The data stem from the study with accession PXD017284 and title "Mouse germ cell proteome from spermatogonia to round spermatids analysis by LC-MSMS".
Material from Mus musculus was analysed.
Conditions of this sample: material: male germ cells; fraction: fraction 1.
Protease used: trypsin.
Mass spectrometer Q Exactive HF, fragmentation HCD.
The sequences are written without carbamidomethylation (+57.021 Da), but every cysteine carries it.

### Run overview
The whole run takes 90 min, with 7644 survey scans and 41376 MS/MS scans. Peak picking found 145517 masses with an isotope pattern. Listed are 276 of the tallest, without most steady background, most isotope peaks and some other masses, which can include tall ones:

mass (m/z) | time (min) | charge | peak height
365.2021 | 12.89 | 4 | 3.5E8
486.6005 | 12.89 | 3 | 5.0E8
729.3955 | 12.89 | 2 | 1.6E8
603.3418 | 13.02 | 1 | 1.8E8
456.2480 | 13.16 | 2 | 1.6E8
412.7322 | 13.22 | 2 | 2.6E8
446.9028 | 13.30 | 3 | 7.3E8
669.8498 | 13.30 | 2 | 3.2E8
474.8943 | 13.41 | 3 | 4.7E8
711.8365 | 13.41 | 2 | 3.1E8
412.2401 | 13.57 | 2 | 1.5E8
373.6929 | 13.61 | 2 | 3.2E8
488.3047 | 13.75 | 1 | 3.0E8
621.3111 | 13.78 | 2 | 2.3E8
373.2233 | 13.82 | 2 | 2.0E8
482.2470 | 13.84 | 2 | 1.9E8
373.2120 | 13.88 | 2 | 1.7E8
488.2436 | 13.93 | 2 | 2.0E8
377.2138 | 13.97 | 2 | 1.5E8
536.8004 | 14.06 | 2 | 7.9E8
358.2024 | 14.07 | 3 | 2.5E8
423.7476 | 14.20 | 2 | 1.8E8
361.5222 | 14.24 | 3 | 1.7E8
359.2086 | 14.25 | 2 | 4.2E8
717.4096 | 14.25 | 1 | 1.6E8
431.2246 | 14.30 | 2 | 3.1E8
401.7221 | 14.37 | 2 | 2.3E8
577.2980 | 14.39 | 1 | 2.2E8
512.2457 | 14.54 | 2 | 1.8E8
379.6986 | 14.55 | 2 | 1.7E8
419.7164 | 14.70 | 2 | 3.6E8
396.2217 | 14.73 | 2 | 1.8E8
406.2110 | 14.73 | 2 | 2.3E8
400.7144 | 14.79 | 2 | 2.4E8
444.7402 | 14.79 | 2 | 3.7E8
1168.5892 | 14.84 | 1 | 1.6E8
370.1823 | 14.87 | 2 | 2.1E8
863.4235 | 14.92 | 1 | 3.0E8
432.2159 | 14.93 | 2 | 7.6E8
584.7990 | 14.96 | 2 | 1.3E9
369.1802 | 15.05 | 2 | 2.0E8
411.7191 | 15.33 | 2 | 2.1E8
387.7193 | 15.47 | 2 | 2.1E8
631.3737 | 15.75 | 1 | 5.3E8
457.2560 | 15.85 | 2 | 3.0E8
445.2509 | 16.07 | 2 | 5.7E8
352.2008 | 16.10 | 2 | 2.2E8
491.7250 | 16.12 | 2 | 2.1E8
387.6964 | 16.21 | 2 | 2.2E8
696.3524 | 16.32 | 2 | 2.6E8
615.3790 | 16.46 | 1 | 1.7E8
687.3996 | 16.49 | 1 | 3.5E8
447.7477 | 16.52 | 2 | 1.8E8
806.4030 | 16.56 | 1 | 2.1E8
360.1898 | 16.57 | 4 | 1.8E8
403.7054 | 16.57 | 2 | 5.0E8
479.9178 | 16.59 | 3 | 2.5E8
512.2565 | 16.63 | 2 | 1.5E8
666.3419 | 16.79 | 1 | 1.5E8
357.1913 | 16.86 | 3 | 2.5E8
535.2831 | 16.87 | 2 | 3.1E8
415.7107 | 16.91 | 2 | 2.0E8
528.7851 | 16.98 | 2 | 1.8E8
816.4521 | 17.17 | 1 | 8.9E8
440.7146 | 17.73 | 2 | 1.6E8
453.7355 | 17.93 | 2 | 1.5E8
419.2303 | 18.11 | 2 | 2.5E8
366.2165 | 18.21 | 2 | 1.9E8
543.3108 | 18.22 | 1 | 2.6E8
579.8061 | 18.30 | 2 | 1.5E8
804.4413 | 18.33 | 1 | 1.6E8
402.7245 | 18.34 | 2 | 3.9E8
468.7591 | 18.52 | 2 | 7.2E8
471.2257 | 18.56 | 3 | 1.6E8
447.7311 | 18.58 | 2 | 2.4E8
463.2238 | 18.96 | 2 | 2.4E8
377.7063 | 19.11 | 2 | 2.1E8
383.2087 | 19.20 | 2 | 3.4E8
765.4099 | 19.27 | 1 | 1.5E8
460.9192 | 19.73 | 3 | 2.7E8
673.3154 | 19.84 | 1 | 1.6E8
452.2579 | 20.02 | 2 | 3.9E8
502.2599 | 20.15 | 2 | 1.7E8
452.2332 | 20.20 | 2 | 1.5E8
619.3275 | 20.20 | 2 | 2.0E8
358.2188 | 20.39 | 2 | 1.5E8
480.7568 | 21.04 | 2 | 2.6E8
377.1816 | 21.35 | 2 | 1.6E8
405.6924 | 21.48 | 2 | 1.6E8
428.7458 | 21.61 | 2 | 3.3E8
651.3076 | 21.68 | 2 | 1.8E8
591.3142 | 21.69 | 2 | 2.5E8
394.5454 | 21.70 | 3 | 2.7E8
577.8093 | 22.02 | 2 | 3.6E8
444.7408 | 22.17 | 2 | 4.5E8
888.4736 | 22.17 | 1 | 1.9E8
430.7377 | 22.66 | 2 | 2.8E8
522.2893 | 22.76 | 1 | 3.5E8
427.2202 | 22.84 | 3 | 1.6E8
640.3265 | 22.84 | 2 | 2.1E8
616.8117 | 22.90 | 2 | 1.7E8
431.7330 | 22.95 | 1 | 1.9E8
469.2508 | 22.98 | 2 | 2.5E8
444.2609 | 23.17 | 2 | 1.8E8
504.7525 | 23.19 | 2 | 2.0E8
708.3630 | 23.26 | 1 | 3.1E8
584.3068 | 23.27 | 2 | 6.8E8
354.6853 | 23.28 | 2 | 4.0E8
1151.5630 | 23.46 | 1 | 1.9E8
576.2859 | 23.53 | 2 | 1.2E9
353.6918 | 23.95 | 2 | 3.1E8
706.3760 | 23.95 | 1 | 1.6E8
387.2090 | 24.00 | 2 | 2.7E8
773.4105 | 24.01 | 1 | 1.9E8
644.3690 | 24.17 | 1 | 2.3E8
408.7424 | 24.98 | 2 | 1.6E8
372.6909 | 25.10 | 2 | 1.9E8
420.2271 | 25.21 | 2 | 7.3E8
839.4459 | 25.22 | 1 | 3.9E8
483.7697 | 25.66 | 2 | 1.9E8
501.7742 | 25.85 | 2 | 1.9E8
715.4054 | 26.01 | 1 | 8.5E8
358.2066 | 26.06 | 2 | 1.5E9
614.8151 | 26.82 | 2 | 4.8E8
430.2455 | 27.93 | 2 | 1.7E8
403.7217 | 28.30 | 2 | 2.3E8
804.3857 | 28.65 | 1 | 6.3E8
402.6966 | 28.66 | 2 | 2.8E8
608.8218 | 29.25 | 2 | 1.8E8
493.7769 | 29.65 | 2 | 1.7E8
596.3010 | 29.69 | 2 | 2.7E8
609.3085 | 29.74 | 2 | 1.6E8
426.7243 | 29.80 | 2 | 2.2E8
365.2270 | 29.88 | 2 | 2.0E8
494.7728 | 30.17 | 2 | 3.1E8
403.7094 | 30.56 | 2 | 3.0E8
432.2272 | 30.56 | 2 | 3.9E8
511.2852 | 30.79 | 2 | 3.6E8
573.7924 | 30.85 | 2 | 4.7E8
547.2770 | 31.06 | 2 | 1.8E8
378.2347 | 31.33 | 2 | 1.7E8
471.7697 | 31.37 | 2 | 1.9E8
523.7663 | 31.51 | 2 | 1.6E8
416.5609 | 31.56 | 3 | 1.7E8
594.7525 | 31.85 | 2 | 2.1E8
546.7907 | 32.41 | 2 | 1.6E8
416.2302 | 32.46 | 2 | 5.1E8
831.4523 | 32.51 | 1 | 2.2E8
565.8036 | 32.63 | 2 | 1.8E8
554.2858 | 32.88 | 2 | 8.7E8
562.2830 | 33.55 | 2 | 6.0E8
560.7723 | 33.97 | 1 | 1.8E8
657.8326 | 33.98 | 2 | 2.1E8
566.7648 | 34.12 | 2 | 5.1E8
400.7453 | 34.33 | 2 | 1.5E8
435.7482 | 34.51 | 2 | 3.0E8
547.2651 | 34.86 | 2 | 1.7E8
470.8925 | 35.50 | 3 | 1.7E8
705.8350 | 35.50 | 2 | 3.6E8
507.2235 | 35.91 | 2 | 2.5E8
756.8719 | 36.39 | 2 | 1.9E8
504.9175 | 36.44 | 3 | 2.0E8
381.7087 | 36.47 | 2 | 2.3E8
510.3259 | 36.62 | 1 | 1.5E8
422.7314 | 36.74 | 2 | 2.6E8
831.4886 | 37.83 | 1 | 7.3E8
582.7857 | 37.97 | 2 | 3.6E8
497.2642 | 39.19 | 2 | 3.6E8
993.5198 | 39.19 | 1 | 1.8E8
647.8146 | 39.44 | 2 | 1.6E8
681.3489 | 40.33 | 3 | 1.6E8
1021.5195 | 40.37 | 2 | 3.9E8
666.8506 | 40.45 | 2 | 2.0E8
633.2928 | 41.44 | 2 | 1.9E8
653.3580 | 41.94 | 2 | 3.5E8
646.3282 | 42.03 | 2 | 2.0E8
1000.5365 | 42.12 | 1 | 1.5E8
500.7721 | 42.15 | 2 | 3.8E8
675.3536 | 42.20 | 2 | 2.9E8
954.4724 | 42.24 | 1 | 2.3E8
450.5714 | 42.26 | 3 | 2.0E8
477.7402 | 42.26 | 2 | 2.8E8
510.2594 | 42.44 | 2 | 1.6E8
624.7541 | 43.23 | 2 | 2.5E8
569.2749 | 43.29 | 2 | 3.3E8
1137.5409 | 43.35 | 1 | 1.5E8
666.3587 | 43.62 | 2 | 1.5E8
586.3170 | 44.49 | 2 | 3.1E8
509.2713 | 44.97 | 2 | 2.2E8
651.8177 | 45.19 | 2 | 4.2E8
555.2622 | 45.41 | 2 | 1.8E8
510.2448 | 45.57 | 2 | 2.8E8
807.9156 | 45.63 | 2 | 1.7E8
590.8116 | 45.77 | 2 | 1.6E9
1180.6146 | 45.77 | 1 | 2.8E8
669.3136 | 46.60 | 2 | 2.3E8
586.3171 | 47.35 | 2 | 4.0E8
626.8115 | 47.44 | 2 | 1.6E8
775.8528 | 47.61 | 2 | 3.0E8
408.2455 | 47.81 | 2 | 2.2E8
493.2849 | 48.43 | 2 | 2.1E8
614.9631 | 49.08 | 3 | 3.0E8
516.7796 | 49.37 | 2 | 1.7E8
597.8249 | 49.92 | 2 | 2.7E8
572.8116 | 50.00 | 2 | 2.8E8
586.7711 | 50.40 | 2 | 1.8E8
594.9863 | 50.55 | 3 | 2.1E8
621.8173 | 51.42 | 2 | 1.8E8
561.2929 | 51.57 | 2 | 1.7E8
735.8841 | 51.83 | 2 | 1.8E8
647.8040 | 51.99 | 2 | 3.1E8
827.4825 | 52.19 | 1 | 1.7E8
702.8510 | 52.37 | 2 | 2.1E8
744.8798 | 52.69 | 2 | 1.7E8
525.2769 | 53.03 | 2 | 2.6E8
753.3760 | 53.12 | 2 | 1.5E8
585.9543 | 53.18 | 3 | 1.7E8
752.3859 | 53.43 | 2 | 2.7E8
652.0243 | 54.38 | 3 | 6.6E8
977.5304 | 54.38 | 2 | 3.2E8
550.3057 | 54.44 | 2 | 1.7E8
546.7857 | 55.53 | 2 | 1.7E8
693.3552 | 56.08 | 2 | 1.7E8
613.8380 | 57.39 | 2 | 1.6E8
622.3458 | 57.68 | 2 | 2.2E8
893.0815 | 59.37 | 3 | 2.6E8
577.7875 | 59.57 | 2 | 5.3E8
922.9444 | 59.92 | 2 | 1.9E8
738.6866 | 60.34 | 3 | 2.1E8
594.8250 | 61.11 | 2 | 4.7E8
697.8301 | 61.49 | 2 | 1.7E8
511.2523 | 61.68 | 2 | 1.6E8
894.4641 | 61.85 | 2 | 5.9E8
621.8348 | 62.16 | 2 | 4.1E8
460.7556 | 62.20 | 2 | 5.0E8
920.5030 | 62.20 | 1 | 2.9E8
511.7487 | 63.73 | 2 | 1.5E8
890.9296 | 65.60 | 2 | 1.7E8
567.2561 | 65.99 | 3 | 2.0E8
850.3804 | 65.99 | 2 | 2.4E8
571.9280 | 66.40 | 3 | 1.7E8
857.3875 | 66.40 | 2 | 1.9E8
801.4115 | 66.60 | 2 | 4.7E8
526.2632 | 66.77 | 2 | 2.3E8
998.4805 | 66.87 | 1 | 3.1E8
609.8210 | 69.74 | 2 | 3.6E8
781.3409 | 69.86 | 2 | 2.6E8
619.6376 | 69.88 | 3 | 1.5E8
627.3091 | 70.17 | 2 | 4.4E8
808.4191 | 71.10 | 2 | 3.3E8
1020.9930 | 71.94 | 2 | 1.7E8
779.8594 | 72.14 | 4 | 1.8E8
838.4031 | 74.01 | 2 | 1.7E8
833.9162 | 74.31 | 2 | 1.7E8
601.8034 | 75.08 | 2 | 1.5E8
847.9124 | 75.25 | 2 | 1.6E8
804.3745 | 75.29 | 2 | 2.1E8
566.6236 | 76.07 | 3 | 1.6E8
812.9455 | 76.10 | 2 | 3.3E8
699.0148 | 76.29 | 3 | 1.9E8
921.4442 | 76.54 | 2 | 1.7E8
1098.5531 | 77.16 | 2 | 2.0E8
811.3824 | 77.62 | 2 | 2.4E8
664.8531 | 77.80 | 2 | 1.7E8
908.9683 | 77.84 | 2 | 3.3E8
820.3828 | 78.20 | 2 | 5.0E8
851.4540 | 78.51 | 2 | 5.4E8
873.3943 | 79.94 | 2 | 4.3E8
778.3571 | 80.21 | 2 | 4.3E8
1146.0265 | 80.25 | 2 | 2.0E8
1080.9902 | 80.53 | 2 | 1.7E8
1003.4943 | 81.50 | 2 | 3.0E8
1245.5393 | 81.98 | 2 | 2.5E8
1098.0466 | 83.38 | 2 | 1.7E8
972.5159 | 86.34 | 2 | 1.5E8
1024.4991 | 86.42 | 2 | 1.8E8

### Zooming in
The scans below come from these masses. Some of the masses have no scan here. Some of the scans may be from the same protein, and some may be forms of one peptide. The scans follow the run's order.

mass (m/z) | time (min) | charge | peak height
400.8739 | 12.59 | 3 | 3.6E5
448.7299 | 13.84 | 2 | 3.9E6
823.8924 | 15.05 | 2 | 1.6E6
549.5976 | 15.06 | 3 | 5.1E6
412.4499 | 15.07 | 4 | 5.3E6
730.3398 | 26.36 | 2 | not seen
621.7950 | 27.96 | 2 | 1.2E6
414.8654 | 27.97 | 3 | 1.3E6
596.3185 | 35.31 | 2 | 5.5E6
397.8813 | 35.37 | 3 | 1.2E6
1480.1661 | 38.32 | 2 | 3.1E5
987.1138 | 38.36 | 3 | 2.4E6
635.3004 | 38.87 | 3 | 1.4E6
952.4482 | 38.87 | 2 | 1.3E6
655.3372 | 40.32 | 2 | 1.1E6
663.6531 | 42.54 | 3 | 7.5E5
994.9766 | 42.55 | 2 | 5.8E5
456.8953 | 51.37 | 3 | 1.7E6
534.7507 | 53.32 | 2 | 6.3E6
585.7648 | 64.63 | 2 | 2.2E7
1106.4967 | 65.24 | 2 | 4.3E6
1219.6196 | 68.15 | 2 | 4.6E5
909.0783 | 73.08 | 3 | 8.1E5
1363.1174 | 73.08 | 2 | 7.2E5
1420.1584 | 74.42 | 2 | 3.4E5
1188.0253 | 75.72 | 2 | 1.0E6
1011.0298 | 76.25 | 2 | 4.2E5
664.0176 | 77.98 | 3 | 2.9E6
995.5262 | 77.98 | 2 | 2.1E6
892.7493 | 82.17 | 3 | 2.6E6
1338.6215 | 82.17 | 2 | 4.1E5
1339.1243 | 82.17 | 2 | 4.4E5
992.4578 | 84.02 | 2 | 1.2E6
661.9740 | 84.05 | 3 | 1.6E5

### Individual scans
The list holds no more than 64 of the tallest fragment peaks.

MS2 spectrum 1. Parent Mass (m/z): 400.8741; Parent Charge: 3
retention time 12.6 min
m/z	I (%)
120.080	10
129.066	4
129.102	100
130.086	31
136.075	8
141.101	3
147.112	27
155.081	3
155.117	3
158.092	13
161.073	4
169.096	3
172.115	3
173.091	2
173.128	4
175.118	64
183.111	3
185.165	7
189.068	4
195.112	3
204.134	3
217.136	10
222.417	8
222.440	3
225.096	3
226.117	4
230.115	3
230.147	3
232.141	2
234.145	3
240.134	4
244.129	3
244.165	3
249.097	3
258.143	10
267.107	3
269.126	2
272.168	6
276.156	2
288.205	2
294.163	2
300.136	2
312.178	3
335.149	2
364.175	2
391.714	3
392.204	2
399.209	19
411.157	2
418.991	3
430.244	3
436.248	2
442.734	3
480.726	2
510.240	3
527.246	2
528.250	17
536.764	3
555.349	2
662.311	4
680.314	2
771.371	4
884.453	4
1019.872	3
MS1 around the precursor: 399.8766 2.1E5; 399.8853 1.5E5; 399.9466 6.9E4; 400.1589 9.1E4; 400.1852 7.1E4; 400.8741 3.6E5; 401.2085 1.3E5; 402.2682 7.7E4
Peptide: KGMLDKESHR, probability 99%
Source protein: Cytoskeleton-associated protein 2 (Ckap2, Q3V1H1)
Ions assigned: y1 = 175.12, y3 = 399.21, y4 = 528.25, y1-NH3 = 158.09, y6 = 771.37, y7 = 884.45, y2 = 312.18, y9++ = 536.76, b2-NH3 = 169.10, y4-H2O = 510.24, y7++ = 442.73, b4 = 430.24, b3-NH3 = 300.14

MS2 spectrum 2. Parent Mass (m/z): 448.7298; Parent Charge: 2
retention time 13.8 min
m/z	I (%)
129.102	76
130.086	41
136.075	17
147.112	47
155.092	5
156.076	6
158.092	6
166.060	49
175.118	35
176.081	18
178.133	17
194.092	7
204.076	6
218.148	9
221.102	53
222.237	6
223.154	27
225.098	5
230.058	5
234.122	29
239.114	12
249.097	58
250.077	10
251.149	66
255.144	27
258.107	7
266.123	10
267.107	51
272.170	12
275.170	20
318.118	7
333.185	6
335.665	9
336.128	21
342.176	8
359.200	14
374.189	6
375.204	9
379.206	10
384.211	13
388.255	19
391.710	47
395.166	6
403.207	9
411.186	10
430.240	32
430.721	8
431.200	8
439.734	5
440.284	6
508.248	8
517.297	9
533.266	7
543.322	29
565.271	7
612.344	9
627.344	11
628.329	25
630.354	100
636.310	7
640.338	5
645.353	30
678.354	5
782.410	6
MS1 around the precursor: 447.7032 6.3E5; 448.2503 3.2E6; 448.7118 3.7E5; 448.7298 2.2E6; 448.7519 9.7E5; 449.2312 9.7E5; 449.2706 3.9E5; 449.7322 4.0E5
Peptide: EHSLASPR, probability 99%
Source protein: Zinc finger protein 830 (Znf830, Q8R1N0)
Ions assigned: y6 = 630.35, b2-H2O = 249.10, b2 = 267.11, y1 = 175.12, y4 = 430.24, y5 = 543.32, y2-NH3 = 255.14, b3-H2O = 336.13, y3 = 359.20, y7++ = 384.21, a2 = 239.11, y2 = 272.17, y7-H2O++ = 375.20, y6-H2O = 612.34, y3-NH3 = 342.18, y1-NH3 = 158.09
Probable co-eluting peptide: LHQELGAK (2+, m/z 448.25): y1 = 147.11, y2 = 218.15, b2 = 251.15, y3 = 275.17, b3 = 379.21, y4 = 388.26, b4 = 508.25, y5 = 517.30, y6 = 645.35, b6 = 678.35, y7 = 782.41

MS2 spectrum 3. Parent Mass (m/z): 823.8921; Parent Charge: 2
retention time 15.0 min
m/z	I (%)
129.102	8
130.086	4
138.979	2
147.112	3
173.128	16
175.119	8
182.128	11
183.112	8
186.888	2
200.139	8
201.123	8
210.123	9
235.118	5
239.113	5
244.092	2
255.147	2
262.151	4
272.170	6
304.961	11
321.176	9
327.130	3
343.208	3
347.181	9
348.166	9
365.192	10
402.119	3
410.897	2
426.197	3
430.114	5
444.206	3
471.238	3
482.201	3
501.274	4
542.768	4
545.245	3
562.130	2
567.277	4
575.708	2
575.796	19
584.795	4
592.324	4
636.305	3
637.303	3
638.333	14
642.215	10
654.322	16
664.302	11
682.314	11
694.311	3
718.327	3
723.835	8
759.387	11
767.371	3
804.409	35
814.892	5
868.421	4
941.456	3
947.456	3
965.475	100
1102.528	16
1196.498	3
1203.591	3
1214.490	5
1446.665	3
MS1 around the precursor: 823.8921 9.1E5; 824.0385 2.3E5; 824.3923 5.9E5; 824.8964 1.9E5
Peptide: TVGDATHPTEHASAPR, probability 99%
Source protein: Golgin subfamily A member 5 (Golga5, Q9QYE6)
Ions assigned: y9 = 965.48, a2 = 173.13, y10 = 1102.53, y6 = 638.33, b7 = 682.31, b7-H2O = 664.30, y1 = 175.12, b2 = 201.12, y14++ = 723.84, b2-H2O = 183.11, y2 = 272.17, HP internal = 235.12, TH internal = 239.11, parent-H2O++ = 814.89, y8 = 868.42, y10-H2O++ = 542.77, y5 = 501.27, b5-H2O = 426.20, y14 = 1446.67, y11 = 1203.59, y3 = 343.21, y9-H2O = 947.46, y7 = 767.37, b5 = 444.21, y2-NH3 = 255.15, GDA internal = 244.09

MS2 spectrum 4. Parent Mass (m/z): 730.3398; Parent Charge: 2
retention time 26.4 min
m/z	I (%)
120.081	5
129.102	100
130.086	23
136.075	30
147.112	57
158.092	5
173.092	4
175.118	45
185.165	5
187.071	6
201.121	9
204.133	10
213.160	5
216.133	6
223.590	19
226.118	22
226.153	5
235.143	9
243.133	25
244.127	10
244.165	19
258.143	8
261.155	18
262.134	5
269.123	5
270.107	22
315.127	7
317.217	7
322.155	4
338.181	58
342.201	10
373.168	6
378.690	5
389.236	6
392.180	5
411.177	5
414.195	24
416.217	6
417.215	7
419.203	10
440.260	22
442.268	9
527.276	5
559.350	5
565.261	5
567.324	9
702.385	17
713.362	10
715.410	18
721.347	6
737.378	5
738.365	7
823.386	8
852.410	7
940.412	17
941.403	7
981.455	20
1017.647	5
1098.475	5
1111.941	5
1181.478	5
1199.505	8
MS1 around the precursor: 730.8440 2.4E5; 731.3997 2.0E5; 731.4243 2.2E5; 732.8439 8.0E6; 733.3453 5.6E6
Peptide: RFDGYVSDSATNK, probability 95%
Source protein: Long-chain fatty acid transport protein 1 (Slc27a1, Q60714)
Ions assigned: y1-H2O = 129.10, y1 = 147.11, immonium Y = 136.08, y1-NH3 = 130.09, y2 = 261.16, b8 = 940.41, y2-NH3 = 244.13, b3 = 419.20, y4-NH3 = 416.22, immonium F = 120.08, b10 = 1098.48

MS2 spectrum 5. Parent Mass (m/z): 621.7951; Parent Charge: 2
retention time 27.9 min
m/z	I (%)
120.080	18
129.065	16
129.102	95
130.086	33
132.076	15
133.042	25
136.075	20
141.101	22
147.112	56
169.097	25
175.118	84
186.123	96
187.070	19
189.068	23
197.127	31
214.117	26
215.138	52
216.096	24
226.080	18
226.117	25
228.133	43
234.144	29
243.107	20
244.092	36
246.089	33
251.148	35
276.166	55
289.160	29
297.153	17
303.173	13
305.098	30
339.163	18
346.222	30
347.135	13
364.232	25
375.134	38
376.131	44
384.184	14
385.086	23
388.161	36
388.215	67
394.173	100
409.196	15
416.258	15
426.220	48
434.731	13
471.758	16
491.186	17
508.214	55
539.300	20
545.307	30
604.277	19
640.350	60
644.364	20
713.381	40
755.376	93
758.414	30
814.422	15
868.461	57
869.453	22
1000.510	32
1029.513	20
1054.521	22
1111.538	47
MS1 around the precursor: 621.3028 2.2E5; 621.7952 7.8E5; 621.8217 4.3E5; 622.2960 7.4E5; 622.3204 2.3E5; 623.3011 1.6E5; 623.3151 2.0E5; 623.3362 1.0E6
Peptide: MGGELDTLHNR, probability 99%
Source protein: PC-esterase domain-containing protein 1B (Pced1b, Q8BGX1)
Ions assigned: y6 = 755.38, y1 = 175.12, y5 = 640.35, y7 = 868.46, y3 = 426.22, y10 = 1111.54, b4 = 375.13, GGE internal = 244.09, b3 = 246.09, y2 = 289.16, b2 = 189.07, y9 = 1054.52, y4 = 539.30, GGE-H2O internal = 226.08, y3-NH3 = 409.20, a4 = 347.14, y7++ = 434.73

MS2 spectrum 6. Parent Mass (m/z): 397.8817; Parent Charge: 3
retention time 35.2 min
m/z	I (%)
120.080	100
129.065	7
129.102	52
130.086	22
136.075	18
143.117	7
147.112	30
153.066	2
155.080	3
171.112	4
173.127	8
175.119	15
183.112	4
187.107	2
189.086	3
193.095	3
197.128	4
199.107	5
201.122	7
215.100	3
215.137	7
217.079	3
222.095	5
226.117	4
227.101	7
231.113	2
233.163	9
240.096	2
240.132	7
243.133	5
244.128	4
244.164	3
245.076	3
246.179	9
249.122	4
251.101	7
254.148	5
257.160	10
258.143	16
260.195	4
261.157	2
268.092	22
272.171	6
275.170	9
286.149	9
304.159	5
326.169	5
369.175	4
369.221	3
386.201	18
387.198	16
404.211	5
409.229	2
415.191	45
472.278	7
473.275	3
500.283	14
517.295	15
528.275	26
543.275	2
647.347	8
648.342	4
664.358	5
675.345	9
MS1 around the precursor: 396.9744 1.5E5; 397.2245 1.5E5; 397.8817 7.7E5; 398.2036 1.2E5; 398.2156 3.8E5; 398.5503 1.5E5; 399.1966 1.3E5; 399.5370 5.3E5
Peptide: REELFIEQK, probability 99%
Source protein: U3 small nucleolar RNA-associated protein NOL7 (Nol7, Q9D7Z3)
Ions assigned: immonium F = 120.08, y1-H2O = 129.10, b3 = 415.19, y1 = 147.11, b4 = 528.28, y1-NH3 = 130.09, y3-H2O = 386.20, a3 = 387.20, y2-NH3 = 258.14, y4 = 517.30, a4 = 500.28, y2-H2O = 257.16, b2 = 286.15, b5 = 675.35, y2 = 275.17, LF-CO internal = 233.16, a5 = 647.35, EL-CO internal = 215.14, y3 = 404.21, EL internal = 243.13, y5 = 664.36, LF internal = 261.16

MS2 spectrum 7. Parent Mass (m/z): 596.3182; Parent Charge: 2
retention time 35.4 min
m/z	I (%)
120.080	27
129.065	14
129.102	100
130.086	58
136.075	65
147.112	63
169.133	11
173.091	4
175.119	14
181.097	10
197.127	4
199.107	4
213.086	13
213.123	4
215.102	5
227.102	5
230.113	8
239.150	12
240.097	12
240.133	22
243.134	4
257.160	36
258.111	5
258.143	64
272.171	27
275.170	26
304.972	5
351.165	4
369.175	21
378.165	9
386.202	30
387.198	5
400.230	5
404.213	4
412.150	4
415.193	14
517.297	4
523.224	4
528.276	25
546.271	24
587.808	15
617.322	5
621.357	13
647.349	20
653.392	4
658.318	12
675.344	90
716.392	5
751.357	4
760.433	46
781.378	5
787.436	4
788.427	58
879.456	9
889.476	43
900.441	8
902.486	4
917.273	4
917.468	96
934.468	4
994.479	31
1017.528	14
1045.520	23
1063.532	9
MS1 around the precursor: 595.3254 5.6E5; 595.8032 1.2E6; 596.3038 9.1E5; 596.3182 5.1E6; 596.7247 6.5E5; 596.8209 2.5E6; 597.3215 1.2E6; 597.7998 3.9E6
The same neutral mass as scan 6, at another charge and at about the same time. Shared peaks include that scan's b3, b4, b5, y1, y2, y3 and y4.
Peptide: REELFIEQK, probability 99%
Source protein: U3 small nucleolar RNA-associated protein NOL7 (Nol7, Q9D7Z3)
Ions assigned: y1-H2O = 129.10, b7 = 917.47, b5 = 675.34, y2-NH3 = 258.14, y1 = 147.11, b6 = 788.43, y1-NH3 = 130.09, a6 = 760.43, a7 = 889.48, y2-H2O = 257.16, y3-H2O = 386.20, immonium F = 120.08, y2 = 275.17, b4 = 528.28, b8 = 1045.52, a5 = 647.35, parent-NH3++ = 587.81, b3 = 415.19, y8-H2O = 1017.53, b5-NH3 = 658.32, b7-NH3 = 900.44, a3 = 387.20, EL internal = 243.13, y3 = 404.21, y4 = 517.30

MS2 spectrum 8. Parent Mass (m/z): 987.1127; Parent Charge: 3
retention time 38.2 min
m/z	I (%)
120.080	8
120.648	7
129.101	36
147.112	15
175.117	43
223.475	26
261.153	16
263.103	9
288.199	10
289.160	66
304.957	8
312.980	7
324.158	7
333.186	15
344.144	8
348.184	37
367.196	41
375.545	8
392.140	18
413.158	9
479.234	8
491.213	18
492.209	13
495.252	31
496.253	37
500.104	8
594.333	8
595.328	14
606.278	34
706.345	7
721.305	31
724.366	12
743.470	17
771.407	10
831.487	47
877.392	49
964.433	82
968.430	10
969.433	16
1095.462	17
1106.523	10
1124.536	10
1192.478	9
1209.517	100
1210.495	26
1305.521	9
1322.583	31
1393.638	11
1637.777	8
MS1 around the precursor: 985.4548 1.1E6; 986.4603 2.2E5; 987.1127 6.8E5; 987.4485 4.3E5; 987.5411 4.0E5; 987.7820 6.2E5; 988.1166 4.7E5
Peptide: LEQQVHSASSGPNSGSAINMSGVDSGEGTR, probability 90%
Source protein: Golgin subfamily A member 5 (Golga5, Q9QYE6)
Ions assigned: y12 = 1209.52, y10 = 964.43, y9 = 877.39, y1 = 175.12, y6 = 606.28, y7 = 721.31, y13 = 1322.58, y11 = 1095.46, y3 = 333.19, y14 = 1393.64, b11-H2O = 1106.52, b11 = 1124.54, y12-NH3 = 1192.48, b17 = 1637.78

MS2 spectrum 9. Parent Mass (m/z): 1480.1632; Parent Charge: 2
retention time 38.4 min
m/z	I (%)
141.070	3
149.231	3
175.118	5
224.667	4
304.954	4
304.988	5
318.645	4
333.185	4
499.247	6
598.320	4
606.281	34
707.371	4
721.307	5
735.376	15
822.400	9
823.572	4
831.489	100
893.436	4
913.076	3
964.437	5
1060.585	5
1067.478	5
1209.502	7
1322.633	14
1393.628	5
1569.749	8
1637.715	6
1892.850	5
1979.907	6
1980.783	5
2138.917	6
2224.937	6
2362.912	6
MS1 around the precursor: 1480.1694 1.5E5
The same neutral mass as scan 8, in a different charge state and at about the same time. The peaks in common include scan 8's y1, y3, y6, y7, y10, y12 and y14.
Peptide: LEQQVHSASSGPNSGSAINMSGVDSGEGTR, probability 90%
Source protein: Golgin subfamily A member 5 (Golga5, Q9QYE6)
Ions assigned: y6 = 606.28, b6 = 735.38, b7 = 822.40, y12 = 1209.50, b4 = 499.25, y24 = 2224.94, y21 = 1979.91, b17 = 1637.72, y14 = 1393.63, y7 = 721.31, y20 = 1892.85, y10 = 964.44, y1 = 175.12, b8 = 893.44, b5 = 598.32, y3 = 333.19

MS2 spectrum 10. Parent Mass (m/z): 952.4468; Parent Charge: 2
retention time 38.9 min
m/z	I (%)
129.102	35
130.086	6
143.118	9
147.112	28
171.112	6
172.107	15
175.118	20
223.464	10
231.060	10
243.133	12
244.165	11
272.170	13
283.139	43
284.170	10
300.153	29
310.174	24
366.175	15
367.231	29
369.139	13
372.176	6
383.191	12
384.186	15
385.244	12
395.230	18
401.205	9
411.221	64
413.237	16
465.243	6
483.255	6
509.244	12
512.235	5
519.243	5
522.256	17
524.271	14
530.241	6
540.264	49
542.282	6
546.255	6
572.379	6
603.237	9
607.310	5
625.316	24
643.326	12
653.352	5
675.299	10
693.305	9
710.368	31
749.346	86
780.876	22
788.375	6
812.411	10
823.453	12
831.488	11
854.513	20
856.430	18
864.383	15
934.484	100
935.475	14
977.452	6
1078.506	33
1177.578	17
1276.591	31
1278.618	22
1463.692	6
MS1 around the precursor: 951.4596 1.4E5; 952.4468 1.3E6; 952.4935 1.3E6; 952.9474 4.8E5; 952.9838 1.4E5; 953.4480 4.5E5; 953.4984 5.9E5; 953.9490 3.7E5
Peptide: DDLPGQTVTLDPACHHK, probability 99%
Source protein: Cytoskeleton-associated protein 2 (Ckap2, Q3V1H1)
Ions assigned: y6 = 749.35, PGQ internal = 283.14, y1-H2O = 129.10, y9 = 1078.51, y1 = 147.11, y14++ = 780.88, y11 = 1278.62, y10 = 1177.58, PGQT internal = 384.19, y7 = 864.38, DLPG internal = 383.19, b2 = 231.06, y2 = 284.17, y1-NH3 = 130.09, y8 = 977.45, y13 = 1463.69, PGQTV internal = 483.26

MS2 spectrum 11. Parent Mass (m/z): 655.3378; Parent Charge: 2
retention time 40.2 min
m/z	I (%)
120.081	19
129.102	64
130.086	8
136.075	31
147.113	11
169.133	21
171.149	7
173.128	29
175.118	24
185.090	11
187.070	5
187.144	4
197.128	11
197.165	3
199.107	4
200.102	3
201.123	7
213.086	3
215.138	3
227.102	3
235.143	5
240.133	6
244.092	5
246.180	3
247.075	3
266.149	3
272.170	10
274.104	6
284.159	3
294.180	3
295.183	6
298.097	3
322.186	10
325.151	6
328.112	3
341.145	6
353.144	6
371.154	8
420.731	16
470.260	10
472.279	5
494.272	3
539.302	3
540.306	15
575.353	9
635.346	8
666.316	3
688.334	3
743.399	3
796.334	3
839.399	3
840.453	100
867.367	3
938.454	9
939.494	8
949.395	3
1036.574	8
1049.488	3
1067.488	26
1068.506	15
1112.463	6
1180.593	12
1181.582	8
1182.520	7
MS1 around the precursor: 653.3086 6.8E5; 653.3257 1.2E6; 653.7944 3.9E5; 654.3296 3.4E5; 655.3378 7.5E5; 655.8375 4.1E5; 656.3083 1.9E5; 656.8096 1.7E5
Peptide: ADSPVPTEQLPR, probability 99%
Source protein: Mediator of RNA polymerase II transcription subunit 26 (Med26, Q7TN02)
Ions assigned: y7 = 840.45, y1 = 175.12, y7++ = 420.73, y8++ = 470.26, y2 = 272.17, y9 = 1036.57, b4 = 371.15, b4-H2O = 353.14, b3 = 274.10, b2 = 187.07, SPV-H2O internal = 266.15, PVP internal = 294.18, SPV internal = 284.16, y6 = 743.40

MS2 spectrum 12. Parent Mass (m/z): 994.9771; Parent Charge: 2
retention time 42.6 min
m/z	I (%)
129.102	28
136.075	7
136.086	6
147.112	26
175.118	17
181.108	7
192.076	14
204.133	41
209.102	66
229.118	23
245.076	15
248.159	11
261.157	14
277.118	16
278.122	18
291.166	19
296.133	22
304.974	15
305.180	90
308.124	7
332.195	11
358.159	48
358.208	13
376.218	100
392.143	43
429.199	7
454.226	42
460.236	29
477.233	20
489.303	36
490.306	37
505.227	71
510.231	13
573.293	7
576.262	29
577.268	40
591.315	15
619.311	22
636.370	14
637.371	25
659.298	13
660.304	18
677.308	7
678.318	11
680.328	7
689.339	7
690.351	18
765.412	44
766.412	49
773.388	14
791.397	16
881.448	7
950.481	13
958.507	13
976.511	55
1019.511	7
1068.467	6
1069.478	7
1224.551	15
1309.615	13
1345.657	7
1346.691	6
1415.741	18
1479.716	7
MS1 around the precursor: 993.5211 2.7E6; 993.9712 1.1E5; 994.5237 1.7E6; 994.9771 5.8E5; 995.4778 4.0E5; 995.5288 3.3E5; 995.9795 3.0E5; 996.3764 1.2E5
Peptide: AHSVN[Deamidated]GITEEANPTIYSGK, probability 98%
Source protein: Cold shock domain-containing protein E1 (Csde1, Q91W50)
Ions assigned: b2 = 209.10, y7 = 765.41, y4 = 454.23, y2 = 204.13, y1-H2O = 129.10, y1 = 147.11, b3 = 296.13, y3 = 291.17, b3-H2O = 278.12, b12 = 1224.55, b5 = 510.23, y9 = 950.48, y12 = 1309.62, a2 = 181.11, b7 = 680.33, immonium Y = 136.08, YSG internal = 308.12, y14 = 1479.72

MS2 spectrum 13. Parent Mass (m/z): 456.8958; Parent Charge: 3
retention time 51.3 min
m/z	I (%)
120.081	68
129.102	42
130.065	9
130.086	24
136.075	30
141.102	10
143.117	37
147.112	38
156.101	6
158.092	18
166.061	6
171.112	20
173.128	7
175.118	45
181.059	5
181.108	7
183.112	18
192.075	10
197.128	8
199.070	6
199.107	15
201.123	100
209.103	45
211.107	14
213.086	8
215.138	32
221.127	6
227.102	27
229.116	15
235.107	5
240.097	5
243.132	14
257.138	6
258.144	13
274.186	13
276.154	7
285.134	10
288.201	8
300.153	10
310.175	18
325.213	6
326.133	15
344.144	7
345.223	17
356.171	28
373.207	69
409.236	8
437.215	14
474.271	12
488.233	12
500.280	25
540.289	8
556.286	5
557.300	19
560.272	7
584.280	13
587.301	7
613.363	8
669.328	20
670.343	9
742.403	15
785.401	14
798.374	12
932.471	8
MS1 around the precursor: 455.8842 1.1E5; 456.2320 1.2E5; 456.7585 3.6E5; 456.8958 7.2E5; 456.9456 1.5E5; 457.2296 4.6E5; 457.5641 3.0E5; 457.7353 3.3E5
Peptide: DLAHFPTVDPEK, probability 99%
Source protein: Protein O-glucosyltransferase 2 (Poglut2, Q9JHP7)
Ions assigned: a2 = 201.12, y3 = 373.21, immonium F = 120.08, y1-H2O = 129.10, y1 = 147.11, AHF internal = 356.17, y1-NH3 = 130.09, b2 = 229.12, y7 = 785.40, b2-H2O = 211.11, b4 = 437.22, y2-H2O = 258.14, b5 = 584.28, y4 = 488.23, b3 = 300.15, y6-H2O = 670.34, y8 = 932.47, y5 = 587.30, y2 = 276.15, a5 = 556.29

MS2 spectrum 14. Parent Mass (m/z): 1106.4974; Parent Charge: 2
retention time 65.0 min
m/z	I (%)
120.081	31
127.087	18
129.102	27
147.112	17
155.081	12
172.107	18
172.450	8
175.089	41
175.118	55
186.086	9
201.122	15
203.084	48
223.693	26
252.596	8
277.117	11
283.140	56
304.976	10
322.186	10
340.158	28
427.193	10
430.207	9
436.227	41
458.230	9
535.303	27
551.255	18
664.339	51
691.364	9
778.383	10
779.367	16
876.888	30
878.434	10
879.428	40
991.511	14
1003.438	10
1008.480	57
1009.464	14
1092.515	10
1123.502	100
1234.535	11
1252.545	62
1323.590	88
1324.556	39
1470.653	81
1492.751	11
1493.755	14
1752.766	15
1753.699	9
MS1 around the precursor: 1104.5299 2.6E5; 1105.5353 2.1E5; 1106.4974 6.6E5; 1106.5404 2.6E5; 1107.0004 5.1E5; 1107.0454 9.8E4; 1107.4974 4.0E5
Peptide: AMLSGPGQFAEN[Deamidated]ETNEVNFR, probability 85% or AMLSGPGQFAENETN[Deamidated]EVNFR, probability 10%
Too few site-determining ions to place the modification firmly.
Source protein: Elongin-C (Eloc, P83940)
Ions assigned for the leading candidate: y9 = 1123.50, y11 = 1323.59, y12 = 1470.65, y10 = 1252.55, y8 = 1008.48, PGQ internal = 283.14, y1 = 175.12, y5 = 664.34, b2 = 203.08, y3 = 436.23, a2 = 175.09, y7 = 879.43, immonium F = 120.08, y15++ = 876.89, GPGQ internal = 340.16, y4 = 535.30, GP-CO internal = 127.09, LS internal = 201.12, y15 = 1752.77, GP internal = 155.08, y10-H2O = 1234.54, y6 = 778.38, y2 = 322.19, PGQF internal = 430.21, GQ internal = 186.09

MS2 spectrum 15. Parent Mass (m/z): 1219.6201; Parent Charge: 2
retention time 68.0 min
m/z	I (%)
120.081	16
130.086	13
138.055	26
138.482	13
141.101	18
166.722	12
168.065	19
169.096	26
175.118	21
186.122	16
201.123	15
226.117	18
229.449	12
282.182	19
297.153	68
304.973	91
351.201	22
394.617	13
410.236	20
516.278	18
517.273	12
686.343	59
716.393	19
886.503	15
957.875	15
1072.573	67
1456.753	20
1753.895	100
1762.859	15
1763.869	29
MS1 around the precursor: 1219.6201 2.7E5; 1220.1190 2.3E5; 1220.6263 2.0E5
Peptide: GAPAISSTPAEAELAGEGISINTGPK, probability 90%
Source protein: Phosducin-like protein (Pdcl, Q9DBX2)
Ions assigned: y18 = 1753.90, b4 = 297.15, y11 = 1072.57, AP internal = 169.10, b5 = 410.24, y15 = 1456.75, PAI internal = 282.18, y7 = 716.39, b3 = 226.12, AP-CO internal = 141.10, y5 = 516.28, IS internal = 201.12, y9 = 886.50, y1-NH3 = 130.09

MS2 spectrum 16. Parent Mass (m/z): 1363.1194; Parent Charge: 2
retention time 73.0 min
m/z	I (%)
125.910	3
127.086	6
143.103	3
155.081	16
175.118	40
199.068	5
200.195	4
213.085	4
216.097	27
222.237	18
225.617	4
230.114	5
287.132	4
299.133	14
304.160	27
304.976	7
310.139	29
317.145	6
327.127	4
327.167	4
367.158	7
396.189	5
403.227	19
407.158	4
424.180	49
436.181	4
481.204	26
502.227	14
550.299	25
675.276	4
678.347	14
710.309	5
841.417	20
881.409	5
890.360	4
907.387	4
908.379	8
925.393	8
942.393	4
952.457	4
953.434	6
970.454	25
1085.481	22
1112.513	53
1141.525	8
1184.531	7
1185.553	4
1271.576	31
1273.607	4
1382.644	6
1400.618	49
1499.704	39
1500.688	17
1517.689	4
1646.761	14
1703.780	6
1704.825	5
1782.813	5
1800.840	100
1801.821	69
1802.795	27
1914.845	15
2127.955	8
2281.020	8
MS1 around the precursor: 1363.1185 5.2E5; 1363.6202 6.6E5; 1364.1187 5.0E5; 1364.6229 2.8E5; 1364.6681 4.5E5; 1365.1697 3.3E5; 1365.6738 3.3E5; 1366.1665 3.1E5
Peptide: SQTQGPPDNPGFVESVDEYQFVER, probability 99%
Source protein: Large ribosomal subunit protein mL49 (Mrpl49, Q9CQ40)
Ions assigned: y15 = 1800.84, y19++ = 1112.51, PPDN internal = 424.18, y11 = 1400.62, y1 = 175.12, y12 = 1499.70, y10 = 1271.58, PPD internal = 310.14, b2 = 216.10, y2 = 304.16, PDNPG internal = 481.20, y4 = 550.30, y7 = 970.45, y8 = 1085.48, y6 = 841.42, y3 = 403.23, GP internal = 155.08, y16 = 1914.85, y5 = 678.35, y13 = 1646.76, b3-H2O = 299.13, b5 = 502.23, y20 = 2281.02, b9 = 925.39, b9-NH3 = 908.38, GPPD internal = 367.16, y9 = 1184.53, GP-CO internal = 127.09, y11-H2O = 1382.64, b3 = 317.15, y14 = 1703.78, y7-NH3 = 953.43, y15-H2O = 1782.81, QT internal = 230.11, b2-NH3 = 199.07, PDN internal = 327.13, b9-H2O = 907.39, y7-H2O = 952.46, y2-NH3 = 287.13, PD internal = 213.09

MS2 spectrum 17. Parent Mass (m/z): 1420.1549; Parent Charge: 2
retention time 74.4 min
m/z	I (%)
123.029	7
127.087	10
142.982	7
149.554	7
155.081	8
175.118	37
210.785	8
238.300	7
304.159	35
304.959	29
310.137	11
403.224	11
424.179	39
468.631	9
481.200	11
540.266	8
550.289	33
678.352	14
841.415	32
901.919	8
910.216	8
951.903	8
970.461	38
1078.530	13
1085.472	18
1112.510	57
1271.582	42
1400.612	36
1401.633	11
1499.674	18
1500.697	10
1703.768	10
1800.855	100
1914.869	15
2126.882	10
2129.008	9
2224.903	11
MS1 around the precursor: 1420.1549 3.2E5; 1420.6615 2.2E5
Peptide: LSQTQGPPDNPGFVESVDEYQFVER with an M+1 precursor, probability 98%
Source protein: Large ribosomal subunit protein mL49 (Mrpl49, Q9CQ40)
Ions assigned: y15 = 1800.86, y19++ = 1112.51, y10 = 1271.58, PPDN internal = 424.18, y7 = 970.46, y1 = 175.12, y11 = 1400.61, y2 = 304.16, y4 = 550.29, y6 = 841.42, y12 = 1499.67, y8 = 1085.47, y16 = 1914.87, y5 = 678.35, y3 = 403.22, PPD internal = 310.14, PDNPG internal = 481.20, GP-CO internal = 127.09, y14 = 1703.77, GP internal = 155.08, b5-H2O = 540.27

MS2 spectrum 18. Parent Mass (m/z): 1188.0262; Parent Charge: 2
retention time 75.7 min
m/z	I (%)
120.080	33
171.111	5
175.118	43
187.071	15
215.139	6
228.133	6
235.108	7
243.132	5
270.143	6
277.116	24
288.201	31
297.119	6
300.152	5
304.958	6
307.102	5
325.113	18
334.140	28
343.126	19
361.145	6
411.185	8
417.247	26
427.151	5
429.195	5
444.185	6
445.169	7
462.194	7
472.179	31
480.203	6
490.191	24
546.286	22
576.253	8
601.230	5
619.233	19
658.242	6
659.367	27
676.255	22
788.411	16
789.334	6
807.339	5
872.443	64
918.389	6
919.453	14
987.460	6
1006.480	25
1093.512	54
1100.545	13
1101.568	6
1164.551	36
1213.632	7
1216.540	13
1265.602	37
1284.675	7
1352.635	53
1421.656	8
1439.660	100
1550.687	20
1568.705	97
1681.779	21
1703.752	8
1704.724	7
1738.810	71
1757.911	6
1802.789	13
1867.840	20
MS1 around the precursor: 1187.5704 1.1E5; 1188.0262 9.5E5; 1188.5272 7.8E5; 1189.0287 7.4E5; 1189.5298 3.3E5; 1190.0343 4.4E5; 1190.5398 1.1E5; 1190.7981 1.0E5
Peptide: EGSSFEGLESSTASSMELEELR, probability 99%
Source protein: Golgin subfamily A member 5 (Golga5, Q9QYE6)
Ions assigned: y13 = 1439.66, y14 = 1568.71, y16 = 1738.81, y9 = 1093.51, y12 = 1352.64, y1 = 175.12, y11 = 1265.60, y10 = 1164.55, immonium F = 120.08, y2 = 288.20, FEG internal = 334.14, y5 = 659.37, y3 = 417.25, y8 = 1006.48, FE internal = 277.12, b5-H2O = 490.19, b7-H2O = 676.26, y4 = 546.29, y15 = 1681.78, y17 = 1867.84, y14-H2O = 1550.69, b4-H2O = 343.13, b6-H2O = 619.23, y6 = 788.41, b2 = 187.07, y7 = 919.45, y13-H2O = 1421.66, SF internal = 235.11, LE-CO internal = 215.14, b8-H2O = 789.33, b9-H2O = 918.39, EGL internal = 300.15, LE internal = 243.13, b8 = 807.34, EGLE internal = 429.20, GL internal = 171.11

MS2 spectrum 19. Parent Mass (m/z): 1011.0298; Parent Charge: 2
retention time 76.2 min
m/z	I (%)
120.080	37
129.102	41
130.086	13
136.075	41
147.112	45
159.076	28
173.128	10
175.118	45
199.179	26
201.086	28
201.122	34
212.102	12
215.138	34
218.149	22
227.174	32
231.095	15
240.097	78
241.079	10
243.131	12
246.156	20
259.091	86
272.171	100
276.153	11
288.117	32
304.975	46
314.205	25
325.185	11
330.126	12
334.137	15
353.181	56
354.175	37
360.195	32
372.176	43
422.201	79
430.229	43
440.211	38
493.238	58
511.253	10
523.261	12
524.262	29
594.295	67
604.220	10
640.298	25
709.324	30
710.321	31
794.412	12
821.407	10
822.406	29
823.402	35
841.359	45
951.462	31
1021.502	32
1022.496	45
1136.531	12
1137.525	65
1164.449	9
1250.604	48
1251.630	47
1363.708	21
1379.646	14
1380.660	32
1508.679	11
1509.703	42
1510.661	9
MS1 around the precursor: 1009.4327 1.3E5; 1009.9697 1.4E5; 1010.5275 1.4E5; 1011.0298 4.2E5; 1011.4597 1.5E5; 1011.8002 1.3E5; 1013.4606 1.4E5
Peptide: EEILATLN[Deamidated]DLIHNIPDAK with an M+1 precursor, probability 50% or something unlisted, probability 50%
Source protein: Cytoskeleton-associated protein 2 (Ckap2, Q3V1H1), if the peptide is right
Ions assigned: b2 = 259.09, y1 = 147.11, y4 = 430.23, b3 = 372.18, y1-H2O = 129.10, y2-NH3 = 201.12, y2 = 218.15, b12 = 1363.71, a2 = 231.10, y1-NH3 = 130.09, y7 = 794.41, b2-H2O = 241.08

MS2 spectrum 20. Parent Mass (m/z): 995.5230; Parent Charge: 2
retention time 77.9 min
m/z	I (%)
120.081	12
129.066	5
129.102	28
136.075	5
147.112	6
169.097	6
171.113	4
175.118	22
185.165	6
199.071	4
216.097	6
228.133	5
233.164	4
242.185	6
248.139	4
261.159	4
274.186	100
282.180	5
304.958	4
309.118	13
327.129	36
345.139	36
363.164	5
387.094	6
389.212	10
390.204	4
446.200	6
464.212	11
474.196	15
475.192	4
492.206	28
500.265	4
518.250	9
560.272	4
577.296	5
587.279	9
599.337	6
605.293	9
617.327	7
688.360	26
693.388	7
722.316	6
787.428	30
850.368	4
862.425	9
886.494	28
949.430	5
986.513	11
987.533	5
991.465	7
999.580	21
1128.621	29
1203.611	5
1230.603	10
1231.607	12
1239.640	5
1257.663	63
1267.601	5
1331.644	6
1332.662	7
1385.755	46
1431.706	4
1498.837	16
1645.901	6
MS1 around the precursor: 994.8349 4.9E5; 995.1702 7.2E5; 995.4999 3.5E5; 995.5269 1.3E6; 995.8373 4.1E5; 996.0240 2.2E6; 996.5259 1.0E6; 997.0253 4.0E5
Peptide: ESQFLKEELVVAVEDVR, probability 99%
Source protein: Catenin alpha-1 (Ctnna1, P26231)
Ions assigned: y2 = 274.19, y11 = 1257.66, y12 = 1385.76, b3-H2O = 327.13, b3 = 345.14, y7 = 787.43, y10 = 1128.62, y8 = 886.49, b4 = 492.21, y6 = 688.36, y1 = 175.12, y9 = 999.58, y13 = 1498.84, b4-H2O = 474.20, immonium F = 120.08, parent-H2O++ = 986.51, a4 = 464.21, y3 = 389.21, y4 = 518.25, b5-H2O = 587.28, b5 = 605.29, b7 = 862.43, b8 = 991.47, y12++ = 693.39, y5 = 617.33, SQ internal = 216.10, y14 = 1645.90, LK internal = 242.19, SQF internal = 363.16, b10 = 1203.61, a5 = 577.30, y11-H2O = 1239.64, b2-H2O = 199.07, FL-CO internal = 233.16, LKEE internal = 500.27, FL internal = 261.16, VA internal = 171.11

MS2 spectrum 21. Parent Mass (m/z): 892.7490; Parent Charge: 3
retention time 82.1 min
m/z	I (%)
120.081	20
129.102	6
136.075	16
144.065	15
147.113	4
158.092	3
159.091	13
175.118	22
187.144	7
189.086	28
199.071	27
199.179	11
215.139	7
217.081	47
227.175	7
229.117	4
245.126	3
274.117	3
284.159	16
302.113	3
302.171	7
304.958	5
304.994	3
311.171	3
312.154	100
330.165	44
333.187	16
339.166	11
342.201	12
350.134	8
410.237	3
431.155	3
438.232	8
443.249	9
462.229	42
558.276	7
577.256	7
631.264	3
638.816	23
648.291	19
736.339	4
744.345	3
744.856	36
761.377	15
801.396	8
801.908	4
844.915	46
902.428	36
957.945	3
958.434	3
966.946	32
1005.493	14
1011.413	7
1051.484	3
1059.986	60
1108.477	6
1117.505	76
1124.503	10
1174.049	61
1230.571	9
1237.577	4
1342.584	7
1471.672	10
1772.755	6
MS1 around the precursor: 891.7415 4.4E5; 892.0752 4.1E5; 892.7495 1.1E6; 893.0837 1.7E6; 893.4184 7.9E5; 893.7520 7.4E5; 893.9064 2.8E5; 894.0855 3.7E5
Peptide: DTILDWEDSLPDRDLMLADEASR, probability 99%
Source protein: NAD-dependent protein deacylase sirtuin-6 (Sirt6, P59941)
Ions assigned: b3-H2O = 312.15, y19++ = 1117.51, y20++ = 1174.05, y18++ = 1059.99, b2 = 217.08, y15++ = 844.92, b3 = 330.17, y4 = 462.23, y13++ = 744.86, y16++ = 902.43, y17++ = 966.95, a2 = 189.09, b2-H2O = 199.07, y11++ = 638.82, y1 = 175.12, y6 = 648.29, y3 = 333.19, y7 = 761.38, y9 = 1005.49, immonium W = 159.09, ILD internal = 342.20, IL-CO internal = 199.18, y13-NH3 = 1471.67, b4 = 443.25, y21++ = 1230.57, y14++ = 801.40, a3 = 302.17, y5 = 577.26, IL internal = 227.18, TI-CO internal = 187.14, b5 = 558.28, TI internal = 215.14, LD internal = 229.12, y13-NH3++ = 736.34, y1-NH3 = 158.09, y6-NH3 = 631.26, y17-H2O++ = 957.95, DW internal = 302.11, DWE internal = 431.16, y2-NH3 = 245.13, y18-NH3++ = 1051.48, b6 = 744.35, DW-CO internal = 274.12, b16++ = 958.43

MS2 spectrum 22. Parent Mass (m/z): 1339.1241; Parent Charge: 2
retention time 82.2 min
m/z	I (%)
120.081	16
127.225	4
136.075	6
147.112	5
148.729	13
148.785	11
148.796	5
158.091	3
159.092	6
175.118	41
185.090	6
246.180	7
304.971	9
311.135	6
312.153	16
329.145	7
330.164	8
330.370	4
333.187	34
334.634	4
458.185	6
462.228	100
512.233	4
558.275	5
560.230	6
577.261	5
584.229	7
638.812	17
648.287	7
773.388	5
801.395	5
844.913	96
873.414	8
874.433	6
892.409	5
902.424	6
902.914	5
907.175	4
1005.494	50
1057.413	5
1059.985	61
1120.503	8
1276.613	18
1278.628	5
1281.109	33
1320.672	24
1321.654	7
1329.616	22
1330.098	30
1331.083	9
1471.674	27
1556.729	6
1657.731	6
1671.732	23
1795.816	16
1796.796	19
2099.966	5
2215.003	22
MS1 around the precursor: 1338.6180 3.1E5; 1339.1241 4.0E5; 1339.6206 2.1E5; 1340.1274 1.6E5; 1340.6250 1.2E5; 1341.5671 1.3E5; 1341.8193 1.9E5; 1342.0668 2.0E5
Peptide: DTILDWEDSLPDRDLMLADEASR with an M+1 precursor, probability 99%
Source protein: NAD-dependent protein deacylase sirtuin-6 (Sirt6, P59941)
Ions assigned: y4 = 462.23, y15++ = 844.91, y18++ = 1059.99, y9 = 1005.49, y1 = 175.12, y3 = 333.19, y22++ = 1281.11, parent-NH3++ = 1330.10, y13-NH3 = 1471.67, b14 = 1671.73, b19 = 2215.00, parent-H2O++ = 1329.62, y11 = 1276.61, y11++ = 638.81, b3-H2O = 312.15, b3 = 330.16, y10 = 1120.50, y6 = 648.29, y16++ = 902.42, immonium W = 159.09, b13 = 1556.73, y5-NH3 = 560.23, b5 = 558.28, y8 = 892.41, y14++ = 801.40, b18 = 2099.97, y5 = 577.26, y1-NH3 = 158.09

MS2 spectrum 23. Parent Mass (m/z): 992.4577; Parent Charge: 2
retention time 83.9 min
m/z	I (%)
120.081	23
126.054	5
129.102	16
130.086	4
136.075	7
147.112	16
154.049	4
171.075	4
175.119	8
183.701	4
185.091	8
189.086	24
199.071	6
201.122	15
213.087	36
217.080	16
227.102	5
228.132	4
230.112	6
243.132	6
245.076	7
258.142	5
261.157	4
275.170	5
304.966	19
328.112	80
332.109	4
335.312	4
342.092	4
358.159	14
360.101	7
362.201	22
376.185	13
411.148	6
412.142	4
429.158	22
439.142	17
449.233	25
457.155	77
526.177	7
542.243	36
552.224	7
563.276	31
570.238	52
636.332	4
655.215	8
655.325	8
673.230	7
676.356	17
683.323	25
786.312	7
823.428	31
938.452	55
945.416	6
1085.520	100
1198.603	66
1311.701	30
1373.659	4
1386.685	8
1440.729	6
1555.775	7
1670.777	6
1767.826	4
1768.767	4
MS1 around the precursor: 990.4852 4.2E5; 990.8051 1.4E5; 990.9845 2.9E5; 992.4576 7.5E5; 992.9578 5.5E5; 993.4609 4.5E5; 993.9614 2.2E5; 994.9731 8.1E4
Peptide: SEPDDELLFDFLNSSQK, probability 99%
Source protein: Golgin subfamily A member 5 (Golga5, Q9QYE6)
Ions assigned: y9 = 1085.52, PDD internal = 328.11, EPDD internal = 457.16, y10 = 1198.60, y8 = 938.45, PDDEL internal = 570.24, PD internal = 213.09, y5 = 563.28, y7 = 823.43, y4 = 449.23, PDDELL internal = 683.32, a2 = 189.09, immonium F = 120.08, b4 = 429.16, y3 = 362.20, y6 = 676.36, y1 = 147.11, y1-H2O = 129.10, b2 = 217.08, DEL internal = 358.16, LFD internal = 376.19, PD-CO internal = 185.09, b6-H2O = 655.22, DE internal = 245.08, DDE internal = 360.10, b5-H2O = 526.18, b7 = 786.31, b6 = 673.23, EL internal = 243.13, b4-H2O = 411.15, y14 = 1670.78, y12 = 1440.73, b2-H2O = 199.07, EP internal = 227.10, y2-NH3 = 258.14, y2 = 275.17, y15 = 1767.83, y1-NH3 = 130.09, LN internal = 228.13, DDE-H2O internal = 342.09, LF internal = 261.16

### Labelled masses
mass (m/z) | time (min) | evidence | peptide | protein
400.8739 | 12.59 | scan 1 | KGMLDKESHR | Ckap2
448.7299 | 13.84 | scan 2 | EHSLASPR | Znf830
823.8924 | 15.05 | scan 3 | TVGDATHPTEHASAPR | Golga5
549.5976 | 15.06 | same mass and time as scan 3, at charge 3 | TVGDATHPTEHASAPR | Golga5
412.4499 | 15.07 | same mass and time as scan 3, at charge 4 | TVGDATHPTEHASAPR | Golga5
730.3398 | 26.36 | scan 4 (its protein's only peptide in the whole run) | RFDGYVSDSATNK | Slc27a1 (rests on one peptide)
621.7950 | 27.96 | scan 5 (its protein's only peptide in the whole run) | MGGELDTLHNR | Pced1b (rests on one peptide)
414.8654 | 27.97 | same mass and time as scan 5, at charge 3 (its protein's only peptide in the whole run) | MGGELDTLHNR | Pced1b (rests on one peptide)
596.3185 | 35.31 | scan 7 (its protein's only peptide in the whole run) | REELFIEQK | Nol7 (rests on one peptide)
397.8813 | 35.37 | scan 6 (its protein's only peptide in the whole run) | REELFIEQK | Nol7 (rests on one peptide)
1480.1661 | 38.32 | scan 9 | LEQQVHSASSGPNSGSAINMSGVDSGEGTR | Golga5
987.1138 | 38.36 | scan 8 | LEQQVHSASSGPNSGSAINMSGVDSGEGTR | Golga5
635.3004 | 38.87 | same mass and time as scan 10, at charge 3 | DDLPGQTVTLDPACHHK | Ckap2
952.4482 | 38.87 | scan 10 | DDLPGQTVTLDPACHHK | Ckap2
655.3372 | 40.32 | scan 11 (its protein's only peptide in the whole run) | ADSPVPTEQLPR | Med26 (rests on one peptide)
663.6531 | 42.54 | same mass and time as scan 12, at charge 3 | AHSVN[Deamidated]GITEEANPTIYSGK | Csde1
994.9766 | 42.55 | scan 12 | AHSVN[Deamidated]GITEEANPTIYSGK | Csde1
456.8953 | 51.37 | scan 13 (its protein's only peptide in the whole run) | DLAHFPTVDPEK | Poglut2 (rests on one peptide)
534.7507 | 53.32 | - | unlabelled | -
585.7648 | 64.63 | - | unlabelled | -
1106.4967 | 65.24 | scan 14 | AMLSGPGQFAEN[Deamidated]ETNEVNFR (site uncertain) | Eloc
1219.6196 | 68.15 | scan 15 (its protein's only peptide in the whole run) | GAPAISSTPAEAELAGEGISINTGPK | Pdcl (rests on one peptide)
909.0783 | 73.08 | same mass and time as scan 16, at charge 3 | SQTQGPPDNPGFVESVDEYQFVER | Mrpl49
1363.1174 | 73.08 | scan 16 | SQTQGPPDNPGFVESVDEYQFVER | Mrpl49
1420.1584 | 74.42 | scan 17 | LSQTQGPPDNPGFVESVDEYQFVER with an M+1 precursor | Mrpl49
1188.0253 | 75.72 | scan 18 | EGSSFEGLESSTASSMELEELR | Golga5
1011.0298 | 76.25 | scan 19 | EEILATLN[Deamidated]DLIHNIPDAK with an M+1 precursor (only a guess) | Ckap2, if the peptide is right
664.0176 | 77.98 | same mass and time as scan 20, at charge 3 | ESQFLKEELVVAVEDVR | Ctnna1
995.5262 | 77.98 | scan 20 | ESQFLKEELVVAVEDVR | Ctnna1
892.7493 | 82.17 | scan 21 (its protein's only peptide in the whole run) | DTILDWEDSLPDRDLMLADEASR | Sirt6 (rests on one peptide)
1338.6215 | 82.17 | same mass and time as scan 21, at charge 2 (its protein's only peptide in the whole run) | DTILDWEDSLPDRDLMLADEASR | Sirt6 (rests on one peptide)
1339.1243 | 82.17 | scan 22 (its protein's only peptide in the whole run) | DTILDWEDSLPDRDLMLADEASR with an M+1 precursor | Sirt6 (rests on one peptide)
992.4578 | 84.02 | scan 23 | SEPDDELLFDFLNSSQK | Golga5
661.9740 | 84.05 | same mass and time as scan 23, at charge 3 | SEPDDELLFDFLNSSQK | Golga5

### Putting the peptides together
- Scans 1 and 10: 2 peptides of Cytoskeleton-associated protein 2 (Ckap2, Q3V1H1). These scans cover residues 132-148 and 280-289 of its 664 residues. Scan 19 may belong here too.
- Scans 3, 8, 9, 18 and 23: 4 peptides of Golgin subfamily A member 5 (Golga5, Q9QYE6). These scans cover residues 90-105, 116-132, 449-470 and 620-649 of its 729 residues.
- Scans 16 and 17: 2 peptides of Large ribosomal subunit protein mL49 (Mrpl49, Q9CQ40). These scans cover residues 26-50 of its 166 residues.